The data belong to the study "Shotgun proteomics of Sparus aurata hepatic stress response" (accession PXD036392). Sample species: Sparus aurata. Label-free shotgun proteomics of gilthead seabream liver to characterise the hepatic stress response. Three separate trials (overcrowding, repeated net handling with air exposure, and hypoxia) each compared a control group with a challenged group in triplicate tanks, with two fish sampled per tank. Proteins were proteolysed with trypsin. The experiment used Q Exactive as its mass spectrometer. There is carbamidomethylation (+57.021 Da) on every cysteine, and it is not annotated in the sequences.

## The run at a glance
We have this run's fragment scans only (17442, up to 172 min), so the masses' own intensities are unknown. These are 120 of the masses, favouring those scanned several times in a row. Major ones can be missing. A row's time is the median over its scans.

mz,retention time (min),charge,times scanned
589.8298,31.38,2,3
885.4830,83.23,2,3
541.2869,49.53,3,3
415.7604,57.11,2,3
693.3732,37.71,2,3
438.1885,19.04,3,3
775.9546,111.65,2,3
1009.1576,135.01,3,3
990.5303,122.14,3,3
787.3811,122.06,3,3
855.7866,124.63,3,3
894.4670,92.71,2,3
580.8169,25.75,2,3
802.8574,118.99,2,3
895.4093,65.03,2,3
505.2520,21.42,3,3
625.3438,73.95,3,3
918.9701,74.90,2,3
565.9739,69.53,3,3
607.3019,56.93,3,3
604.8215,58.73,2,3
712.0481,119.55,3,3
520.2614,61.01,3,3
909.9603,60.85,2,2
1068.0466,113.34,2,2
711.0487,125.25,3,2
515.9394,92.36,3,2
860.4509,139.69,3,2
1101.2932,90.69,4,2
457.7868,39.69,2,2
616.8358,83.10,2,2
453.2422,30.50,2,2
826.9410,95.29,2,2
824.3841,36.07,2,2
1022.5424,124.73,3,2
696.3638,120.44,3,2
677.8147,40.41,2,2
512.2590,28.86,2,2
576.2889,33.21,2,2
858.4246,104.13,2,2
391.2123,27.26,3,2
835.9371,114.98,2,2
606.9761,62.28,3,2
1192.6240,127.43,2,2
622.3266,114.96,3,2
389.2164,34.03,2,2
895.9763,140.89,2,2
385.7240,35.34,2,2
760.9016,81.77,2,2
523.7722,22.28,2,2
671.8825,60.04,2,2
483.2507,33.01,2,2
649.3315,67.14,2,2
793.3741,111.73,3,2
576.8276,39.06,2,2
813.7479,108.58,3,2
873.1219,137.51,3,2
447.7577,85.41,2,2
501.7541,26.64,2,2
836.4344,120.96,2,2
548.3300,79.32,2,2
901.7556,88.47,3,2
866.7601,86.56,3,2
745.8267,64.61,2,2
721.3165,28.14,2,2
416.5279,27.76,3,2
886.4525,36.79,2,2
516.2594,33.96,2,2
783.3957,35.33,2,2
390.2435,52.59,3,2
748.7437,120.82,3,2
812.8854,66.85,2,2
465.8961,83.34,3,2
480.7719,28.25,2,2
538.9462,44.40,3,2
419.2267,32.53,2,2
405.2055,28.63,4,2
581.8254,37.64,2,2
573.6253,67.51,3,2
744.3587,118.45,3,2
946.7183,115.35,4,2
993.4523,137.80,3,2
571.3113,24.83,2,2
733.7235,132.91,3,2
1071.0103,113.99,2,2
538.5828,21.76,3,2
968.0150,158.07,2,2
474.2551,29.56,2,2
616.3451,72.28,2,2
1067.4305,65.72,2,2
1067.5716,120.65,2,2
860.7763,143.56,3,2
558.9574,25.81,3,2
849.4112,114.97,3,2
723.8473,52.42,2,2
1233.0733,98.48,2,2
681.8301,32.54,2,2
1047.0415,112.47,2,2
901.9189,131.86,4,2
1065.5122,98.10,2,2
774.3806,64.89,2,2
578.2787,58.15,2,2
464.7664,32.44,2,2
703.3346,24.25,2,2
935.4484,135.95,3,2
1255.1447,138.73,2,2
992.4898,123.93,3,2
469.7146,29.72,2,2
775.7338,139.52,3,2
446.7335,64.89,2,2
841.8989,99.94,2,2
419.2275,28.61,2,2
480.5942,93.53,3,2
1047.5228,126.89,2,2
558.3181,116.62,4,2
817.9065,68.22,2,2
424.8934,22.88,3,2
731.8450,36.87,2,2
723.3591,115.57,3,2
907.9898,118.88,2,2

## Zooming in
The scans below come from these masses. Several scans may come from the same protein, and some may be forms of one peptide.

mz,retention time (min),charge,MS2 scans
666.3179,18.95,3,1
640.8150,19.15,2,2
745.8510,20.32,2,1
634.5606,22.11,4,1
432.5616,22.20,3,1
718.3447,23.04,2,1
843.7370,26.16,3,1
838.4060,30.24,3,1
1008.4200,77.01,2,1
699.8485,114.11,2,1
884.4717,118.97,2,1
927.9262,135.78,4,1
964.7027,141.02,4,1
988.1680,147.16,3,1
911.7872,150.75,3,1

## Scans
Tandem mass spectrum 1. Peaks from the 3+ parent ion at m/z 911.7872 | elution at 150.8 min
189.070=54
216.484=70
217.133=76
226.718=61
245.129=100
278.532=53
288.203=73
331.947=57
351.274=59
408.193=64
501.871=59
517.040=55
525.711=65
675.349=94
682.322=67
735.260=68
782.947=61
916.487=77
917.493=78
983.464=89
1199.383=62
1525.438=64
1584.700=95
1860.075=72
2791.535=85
Ions assigned: 682.322 y5 | 983.464 y8 | 245.129 b2 | 408.193 b3 | 675.349 b6 | 916.487 b8 | 217.133 a2 | 917.493 b8 13C
Top candidate: PFYPGLLQYMTSGPVVAMVWEGYK
How sure: fairly high

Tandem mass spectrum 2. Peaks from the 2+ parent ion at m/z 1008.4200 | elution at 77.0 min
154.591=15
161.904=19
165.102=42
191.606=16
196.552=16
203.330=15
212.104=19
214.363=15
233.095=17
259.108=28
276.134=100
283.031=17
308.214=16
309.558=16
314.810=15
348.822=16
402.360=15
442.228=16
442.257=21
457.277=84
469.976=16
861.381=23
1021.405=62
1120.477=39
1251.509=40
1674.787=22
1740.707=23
Ions assigned: 457.277 y4 | 861.381 y7 | 1021.405 y8 | 1120.477 y9 | 1251.509 y10 | 1740.707 y14 | 276.134 b2 | 259.108 b2-NH3 | 212.104 internal PN | 233.095 internal MT
Top candidate: FQMTQEMVCDECPNVK
How sure: fairly high

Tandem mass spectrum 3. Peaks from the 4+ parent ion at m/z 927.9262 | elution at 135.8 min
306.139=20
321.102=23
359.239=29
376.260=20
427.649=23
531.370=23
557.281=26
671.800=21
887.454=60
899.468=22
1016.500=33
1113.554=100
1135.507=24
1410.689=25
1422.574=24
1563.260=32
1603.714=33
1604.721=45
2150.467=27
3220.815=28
Ions assigned: 359.239 y3 | 887.454 y8 | 1016.500 y9 | 1113.554 y10 | 557.281 y10++ | 1410.689 y13 | 1603.714 b14 | 1604.721 b14 13C
Top candidate: VDAGQSLYHSMWDIPDHSAWPEAPEGENLDALR isolated at M+2
How sure: low

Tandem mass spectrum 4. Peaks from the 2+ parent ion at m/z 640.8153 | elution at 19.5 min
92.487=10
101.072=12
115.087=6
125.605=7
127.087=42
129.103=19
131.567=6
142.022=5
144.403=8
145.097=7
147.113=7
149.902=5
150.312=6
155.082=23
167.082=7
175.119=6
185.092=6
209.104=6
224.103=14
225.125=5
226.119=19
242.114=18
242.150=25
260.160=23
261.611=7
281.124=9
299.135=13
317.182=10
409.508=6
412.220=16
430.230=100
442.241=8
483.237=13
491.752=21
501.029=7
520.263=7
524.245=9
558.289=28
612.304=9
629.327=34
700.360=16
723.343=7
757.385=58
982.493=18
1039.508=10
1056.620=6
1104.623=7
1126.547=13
Ions assigned: 147.113 y1 | 260.160 y2 | 317.182 y3 | 430.230 y4 | 558.289 y6 | 629.327 y7 | 700.360 y8 | 757.385 y9 | 982.493 y11 | 491.752 y11++ | 1039.508 y12 | 520.263 y12++ | 1126.547 y13 | 612.304 y14++ | 155.082 b2 | 242.114 b3 | 299.135 b4 | 524.245 b6 | 723.343 b9 | 129.103 y1-H2O | 242.150 y2-H2O | 412.220 y4-H2O | 483.237 y11-NH3++ | 224.103 b3-H2O | 281.124 b4-H2O | 127.087 a2 | 167.082 internal PS-H2O | 185.092 internal PS | 226.119 internal PQ | 101.072 immonium Q
Top candidate: GPSGPQGAAGAP[Oxidation]GP[Oxidation]K
How sure: fairly high

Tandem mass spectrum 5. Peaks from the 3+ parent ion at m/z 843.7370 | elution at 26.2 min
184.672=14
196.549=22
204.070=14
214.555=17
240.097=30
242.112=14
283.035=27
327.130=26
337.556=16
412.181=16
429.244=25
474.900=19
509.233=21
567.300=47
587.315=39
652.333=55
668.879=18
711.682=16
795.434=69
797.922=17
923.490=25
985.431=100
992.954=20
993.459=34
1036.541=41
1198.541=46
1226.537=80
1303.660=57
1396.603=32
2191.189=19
Ions assigned: 429.244 y5 | 795.434 y9 | 923.490 y11 | 1036.541 y12 | 567.300 y13++ | 1303.660 y15 | 652.333 y15++ | 985.431 b11 | 1226.537 b14 | 1396.603 b16 | 1198.541 a14 | 242.112 internal GPS | 412.181 internal P[Oxidation]GAP[Oxidation]G | 509.233 internal P[Oxidation]GAP[Oxidation]GP
Top candidate: GDRGETGPSGAP[Oxidation]GAP[Oxidation]GPP[Oxidation]GAP[Oxidation]GPVGPAGK
How sure: very low

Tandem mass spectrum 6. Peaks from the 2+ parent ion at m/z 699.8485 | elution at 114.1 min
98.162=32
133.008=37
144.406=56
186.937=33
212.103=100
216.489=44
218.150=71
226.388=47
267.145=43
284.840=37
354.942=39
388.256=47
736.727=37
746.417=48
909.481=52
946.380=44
Ions assigned: 218.150 y2 | 388.256 y4 | 746.417 y8 | 909.481 y9 | 212.103 b3
Top candidate: GGPMFYAGMVGLAK
How sure: fairly high

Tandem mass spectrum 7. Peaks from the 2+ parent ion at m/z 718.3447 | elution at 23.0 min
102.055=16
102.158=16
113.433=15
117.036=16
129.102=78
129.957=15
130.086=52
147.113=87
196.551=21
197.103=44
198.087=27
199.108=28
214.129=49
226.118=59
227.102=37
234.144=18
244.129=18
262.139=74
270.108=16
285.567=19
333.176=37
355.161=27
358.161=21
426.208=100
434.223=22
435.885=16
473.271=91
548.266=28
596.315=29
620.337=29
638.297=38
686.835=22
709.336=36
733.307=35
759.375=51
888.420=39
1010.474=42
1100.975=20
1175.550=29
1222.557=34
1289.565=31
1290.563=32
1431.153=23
Ions assigned: 147.113 y1 | 262.139 y2 | 333.176 y3 | 434.223 y4 | 548.266 y5 | 1010.474 y9 | 1222.557 y11 | 214.129 b2 | 426.208 b4 | 596.315 b6 | 759.375 b7 | 888.420 b8 | 1289.565 b12 | 129.102 y1-H2O | 130.086 y1-NH3 | 244.129 y2-H2O | 197.103 b2-NH3 | 709.336 precursor-H2O++ | 270.108 internal PDG | 102.055 immonium E | 1290.563 b12 13C
Top candidate: GRPDGLYENTADK
How sure: high

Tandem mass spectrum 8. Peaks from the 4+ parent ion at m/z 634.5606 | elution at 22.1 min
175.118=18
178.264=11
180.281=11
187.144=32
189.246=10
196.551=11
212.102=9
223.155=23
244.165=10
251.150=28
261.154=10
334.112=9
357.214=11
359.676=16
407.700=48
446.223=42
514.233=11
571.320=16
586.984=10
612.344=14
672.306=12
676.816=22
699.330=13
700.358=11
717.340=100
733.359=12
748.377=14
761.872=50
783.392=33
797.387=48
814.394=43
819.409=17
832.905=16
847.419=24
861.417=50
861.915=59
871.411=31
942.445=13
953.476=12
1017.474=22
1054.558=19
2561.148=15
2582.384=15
Ions assigned: 446.223 y4 | 717.340 y7 | 814.394 y8 | 407.700 y8++ | 871.411 y9 | 942.445 y10 | 514.233 b5 | 672.306 b7 | 676.816 b14++ | 733.359 b15++ | 761.872 b16++ | 797.387 b17++ | 832.905 b18++ | 861.417 b19++ | 699.330 y7-H2O | 861.915 b19++ 13C
Top candidate: GNRGETGPAGRP[Oxidation]GELGAAGPP[Oxidation]GTP[Oxidation]GEK
How sure: very low

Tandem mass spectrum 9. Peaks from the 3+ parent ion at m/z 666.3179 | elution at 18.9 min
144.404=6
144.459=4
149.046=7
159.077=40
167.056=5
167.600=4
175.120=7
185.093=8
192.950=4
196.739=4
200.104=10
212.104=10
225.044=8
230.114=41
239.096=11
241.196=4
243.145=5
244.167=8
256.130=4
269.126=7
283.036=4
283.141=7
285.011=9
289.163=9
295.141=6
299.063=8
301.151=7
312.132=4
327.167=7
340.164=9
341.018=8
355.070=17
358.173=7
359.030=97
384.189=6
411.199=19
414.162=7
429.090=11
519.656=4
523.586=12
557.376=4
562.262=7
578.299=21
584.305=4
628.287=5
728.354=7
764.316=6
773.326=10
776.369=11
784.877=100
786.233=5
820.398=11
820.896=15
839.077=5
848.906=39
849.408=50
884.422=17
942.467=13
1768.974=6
Ions assigned: 175.120 y1 | 942.467 y10 | 578.299 y12++ | 728.354 y15++ | 784.877 y16++ | 820.398 y17++ | 848.906 y18++ | 884.422 y19++ | 159.077 b2 | 230.114 b3 | 301.151 b4 | 358.173 b5 | 776.369 y16-NH3++ | 212.104 b3-H2O | 283.141 b4-H2O | 340.164 b5-H2O | 411.199 b6-H2O | 185.093 internal AP[Oxidation] | 200.104 internal GAA | 414.162 internal P[Oxidation]GQD | 820.896 y17++ 13C | 849.408 y18++ 13C
Top candidate: TGAAGAP[Oxidation]GQDGRP[Oxidation]GP[Oxidation]P[Oxidation]GSVGAR
How sure: low

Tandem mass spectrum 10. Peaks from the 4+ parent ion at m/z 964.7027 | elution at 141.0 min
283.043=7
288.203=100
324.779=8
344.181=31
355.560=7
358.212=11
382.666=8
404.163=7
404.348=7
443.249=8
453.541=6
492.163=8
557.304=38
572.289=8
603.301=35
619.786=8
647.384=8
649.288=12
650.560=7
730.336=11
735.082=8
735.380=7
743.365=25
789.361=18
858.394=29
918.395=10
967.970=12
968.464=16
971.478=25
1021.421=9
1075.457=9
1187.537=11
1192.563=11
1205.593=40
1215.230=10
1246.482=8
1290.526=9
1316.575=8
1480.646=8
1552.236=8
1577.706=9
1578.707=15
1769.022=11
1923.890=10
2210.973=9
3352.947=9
Ions assigned: 288.203 y2 | 557.304 y5 | 743.365 y7 | 858.394 y8 | 971.478 y9 | 1205.593 y11 | 603.301 y11++ | 1577.706 y15 | 789.361 y15++ | 967.970 y18++ | 344.181 b3 | 443.249 b4 | 572.289 b5 | 358.212 internal PFI | 968.464 y18++ 13C | 1578.707 y15 13C
Top candidate: TLEVEIEQGVRDEMEYPFIGEGEPHIDGEPGDLR
How sure: fairly high

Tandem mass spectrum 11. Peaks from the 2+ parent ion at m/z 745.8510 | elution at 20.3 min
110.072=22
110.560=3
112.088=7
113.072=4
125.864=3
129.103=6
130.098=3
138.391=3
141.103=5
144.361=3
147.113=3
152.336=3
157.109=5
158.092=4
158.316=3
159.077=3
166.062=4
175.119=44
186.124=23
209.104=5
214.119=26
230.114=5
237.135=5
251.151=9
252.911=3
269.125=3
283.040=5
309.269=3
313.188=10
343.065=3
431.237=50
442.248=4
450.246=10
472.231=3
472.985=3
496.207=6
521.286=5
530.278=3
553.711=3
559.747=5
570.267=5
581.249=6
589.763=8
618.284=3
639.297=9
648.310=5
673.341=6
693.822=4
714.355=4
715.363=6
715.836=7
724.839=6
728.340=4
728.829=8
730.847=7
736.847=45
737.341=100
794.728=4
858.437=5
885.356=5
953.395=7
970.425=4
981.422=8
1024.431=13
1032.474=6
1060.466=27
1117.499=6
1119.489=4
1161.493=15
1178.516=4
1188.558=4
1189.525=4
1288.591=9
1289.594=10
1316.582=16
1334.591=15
Ions assigned: 175.119 y1 | 431.237 y4 | 970.425 y9 | 1178.516 y11 | 589.763 y11++ | 639.297 y12++ | 214.119 b2 | 313.188 b3 | 450.246 b4 | 521.286 b5 | 1060.466 b10 | 1117.499 b11 | 1316.582 b13 | 157.109 y1-H2O | 158.092 y1-NH3 | 953.395 y9-NH3 | 1024.431 y10-NH3 | 1161.493 y11-NH3 | 581.249 y11-NH3++ | 186.124 a2 | 1032.474 a10 | 1288.591 a13 | 736.847 precursor-H2O++ | 737.341 precursor-NH3++ | 159.077 internal AS | 209.104 internal HA | 237.135 internal VH | 110.072 immonium H | 112.088 immonium R-NH3 | 1289.594 a13 13C
Top candidate: NVVHASDSVEGAQR + a sodium ion in place of a proton (+21.982 Da) (site open)
How sure: fairly high

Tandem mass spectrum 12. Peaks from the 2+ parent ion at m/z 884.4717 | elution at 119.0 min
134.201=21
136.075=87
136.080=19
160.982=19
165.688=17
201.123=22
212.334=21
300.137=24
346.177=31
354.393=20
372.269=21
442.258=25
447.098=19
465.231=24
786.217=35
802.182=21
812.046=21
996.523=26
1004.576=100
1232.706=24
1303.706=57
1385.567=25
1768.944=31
Ions assigned: 1004.576 y9 | 1303.706 y12 | 201.123 b2 | 465.231 b4 | 346.177 b3-H2O | 300.137 internal PMA | 136.075 immonium Y
Top candidate: VTYTPMAPGNYLISIK
How sure: low

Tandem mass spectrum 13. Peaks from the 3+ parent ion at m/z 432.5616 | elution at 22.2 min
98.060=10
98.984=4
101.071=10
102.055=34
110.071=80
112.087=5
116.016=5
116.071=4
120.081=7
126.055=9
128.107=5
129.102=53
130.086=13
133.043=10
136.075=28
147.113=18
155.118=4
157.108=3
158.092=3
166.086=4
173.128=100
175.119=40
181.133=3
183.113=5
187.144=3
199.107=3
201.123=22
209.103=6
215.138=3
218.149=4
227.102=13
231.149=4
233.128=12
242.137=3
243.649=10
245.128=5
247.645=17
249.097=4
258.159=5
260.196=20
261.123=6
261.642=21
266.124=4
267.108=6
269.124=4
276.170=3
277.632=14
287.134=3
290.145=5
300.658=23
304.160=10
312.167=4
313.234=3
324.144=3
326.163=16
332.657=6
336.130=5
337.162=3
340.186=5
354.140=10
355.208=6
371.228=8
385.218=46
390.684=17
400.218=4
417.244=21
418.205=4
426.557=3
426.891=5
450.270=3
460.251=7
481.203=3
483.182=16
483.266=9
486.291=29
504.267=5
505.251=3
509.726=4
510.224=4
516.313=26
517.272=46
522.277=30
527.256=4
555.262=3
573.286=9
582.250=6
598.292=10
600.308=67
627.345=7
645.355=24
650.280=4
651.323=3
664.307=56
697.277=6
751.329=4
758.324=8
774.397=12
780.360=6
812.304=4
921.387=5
Ions assigned: 175.119 y1 | 304.160 y2 | 417.244 y3 | 516.313 y4 | 645.355 y5 | 774.397 y6 | 385.218 b3 | 522.277 b4 | 261.642 b4++ | 651.323 b5 | 326.163 b5++ | 780.360 b6 | 390.684 b6++ | 157.108 y1-H2O | 158.092 y1-NH3 | 287.134 y2-NH3 | 400.218 y3-NH3 | 627.345 y5-H2O | 504.267 b4-H2O | 505.251 b4-NH3 | 426.557 precursor-H2O+++ | 102.055 immonium E | 110.071 immonium H | 112.087 immonium R-NH3 | 426.891 precursor-H2O+++ 13C
Top candidate: RIDHEEVLER
How sure: high

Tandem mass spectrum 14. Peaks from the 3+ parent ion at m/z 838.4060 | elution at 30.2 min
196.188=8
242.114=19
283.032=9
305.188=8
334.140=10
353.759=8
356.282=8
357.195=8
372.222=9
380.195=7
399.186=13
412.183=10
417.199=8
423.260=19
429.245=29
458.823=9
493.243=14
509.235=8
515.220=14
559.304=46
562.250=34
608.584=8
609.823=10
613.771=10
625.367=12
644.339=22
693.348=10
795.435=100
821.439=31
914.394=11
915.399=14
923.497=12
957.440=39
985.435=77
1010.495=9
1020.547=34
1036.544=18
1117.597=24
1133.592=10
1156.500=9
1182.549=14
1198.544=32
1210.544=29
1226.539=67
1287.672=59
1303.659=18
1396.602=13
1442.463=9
Ions assigned: 372.222 y4 | 429.245 y5 | 625.367 y7 | 795.435 y9 | 923.497 y11 | 1020.547 y12 | 1117.597 y13 | 559.304 y13++ | 1287.672 y15 | 644.339 y15++ | 515.220 b5 | 914.394 b10 | 985.435 b11 | 1226.539 b14 | 613.771 b14++ | 1396.602 b16 | 957.440 a11 | 1198.544 a14 | 242.114 internal GPS | 412.183 internal P[Oxidation]GAP[Oxidation]G | 493.243 internal P[Oxidation]GPPGA | 509.235 internal P[Oxidation]GAP[Oxidation]GP
Top candidate: GDRGETGPSGAP[Oxidation]GAP[Oxidation]GPPGAP[Oxidation]GPVGPAGK
How sure: very low

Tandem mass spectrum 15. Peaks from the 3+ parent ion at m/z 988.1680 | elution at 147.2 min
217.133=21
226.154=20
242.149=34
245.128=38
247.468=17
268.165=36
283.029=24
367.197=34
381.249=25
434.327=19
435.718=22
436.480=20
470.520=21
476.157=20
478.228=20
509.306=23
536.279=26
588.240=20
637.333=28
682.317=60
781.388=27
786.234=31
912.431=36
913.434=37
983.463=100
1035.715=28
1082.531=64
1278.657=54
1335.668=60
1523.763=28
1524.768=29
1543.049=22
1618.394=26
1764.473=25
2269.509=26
Against scan 1, the neutral mass is about 229.14 Da heavier. Shared peaks include scan 1's y5 and y8. Shifted by that mass: that scan's b3 to 637.333 (b5 here).
Ions assigned: 367.197 y3 | 682.317 y5 | 781.388 y6 | 912.431 y7 | 983.463 y8 | 1082.531 y9 | 1278.657 y11 | 1335.668 y12 | 1523.763 y14 | 637.333 b5 | 478.228 y4-H2O | 217.133 internal PF-CO | 226.154 internal KP | 242.149 internal LQ | 245.128 internal PF | 268.165 internal PGL | 381.249 internal PGLL | 509.306 internal PGLLQ | 913.434 y7 13C | 1524.768 y14 13C
Top candidate: TKPFYPGLLQYMTSGPVVAMVWEGYK
How sure: fairly high

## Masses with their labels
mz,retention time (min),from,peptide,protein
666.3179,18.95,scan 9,TGAAGAP[Oxidation]GQDGRP[Oxidation]GP[Oxidation]P[Oxidation]GSVGAR (only a guess),"col1a1a, if the peptide is right"
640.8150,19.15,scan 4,GPSGPQGAAGAP[Oxidation]GP[Oxidation]K,col1a1a
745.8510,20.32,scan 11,"NVVHASDSVEGAQR plus a sodium ion in place of a proton (+21.982 Da), site not determined",NME4
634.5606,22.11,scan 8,GNRGETGPAGRP[Oxidation]GELGAAGPP[Oxidation]GTP[Oxidation]GEK (only a guess),"col1a1a, if the peptide is right"
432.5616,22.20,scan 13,RIDHEEVLER,EHHADH
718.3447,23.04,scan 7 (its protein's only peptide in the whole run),GRPDGLYENTADK,chitinase (A0A671V8G3) (rests on one peptide)
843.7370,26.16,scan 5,GDRGETGPSGAP[Oxidation]GAP[Oxidation]GPP[Oxidation]GAP[Oxidation]GPVGPAGK (only a guess),"col1a1a, if the peptide is right"
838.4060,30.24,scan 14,GDRGETGPSGAP[Oxidation]GAP[Oxidation]GPPGAP[Oxidation]GPVGPAGK (only a guess),"col1a1a, if the peptide is right"
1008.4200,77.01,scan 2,FQMTQEMVCDECPNVK,DNAJB11
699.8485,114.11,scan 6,GGPMFYAGMVGLAK,EHHADH
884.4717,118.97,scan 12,VTYTPMAPGNYLISIK (uncertain),"flna, if the peptide is right"
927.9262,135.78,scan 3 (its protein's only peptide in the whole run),VDAGQSLYHSMWDIPDHSAWPEAPEGENLDALR isolated at M+2 (uncertain),"PECR, if the peptide is right (rests on one peptide)"
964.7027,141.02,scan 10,TLEVEIEQGVRDEMEYPFIGEGEPHIDGEPGDLR,DNAJB11
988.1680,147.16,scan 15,TKPFYPGLLQYMTSGPVVAMVWEGYK,NME4
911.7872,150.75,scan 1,PFYPGLLQYMTSGPVVAMVWEGYK,NME4

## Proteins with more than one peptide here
- Scans 1, 11 and 15: 3 peptides of Nucleoside diphosphate kinase (NME4, A0A671W9T0). These scans cover residues 97-122 and 155-168 of its 193 residues.
- Scans 2 and 10: 2 peptides of DnaJ homolog subfamily B member 11 (DNAJB11, A0A671YFW7). These scans cover residues 232-247 and 254-287 of its 500 residues.
- Scans 6 and 13: 2 peptides of Peroxisomal bifunctional enzyme (EHHADH, A0A671Z256). These scans cover residues 609-618 and 657-670 of its 719 residues.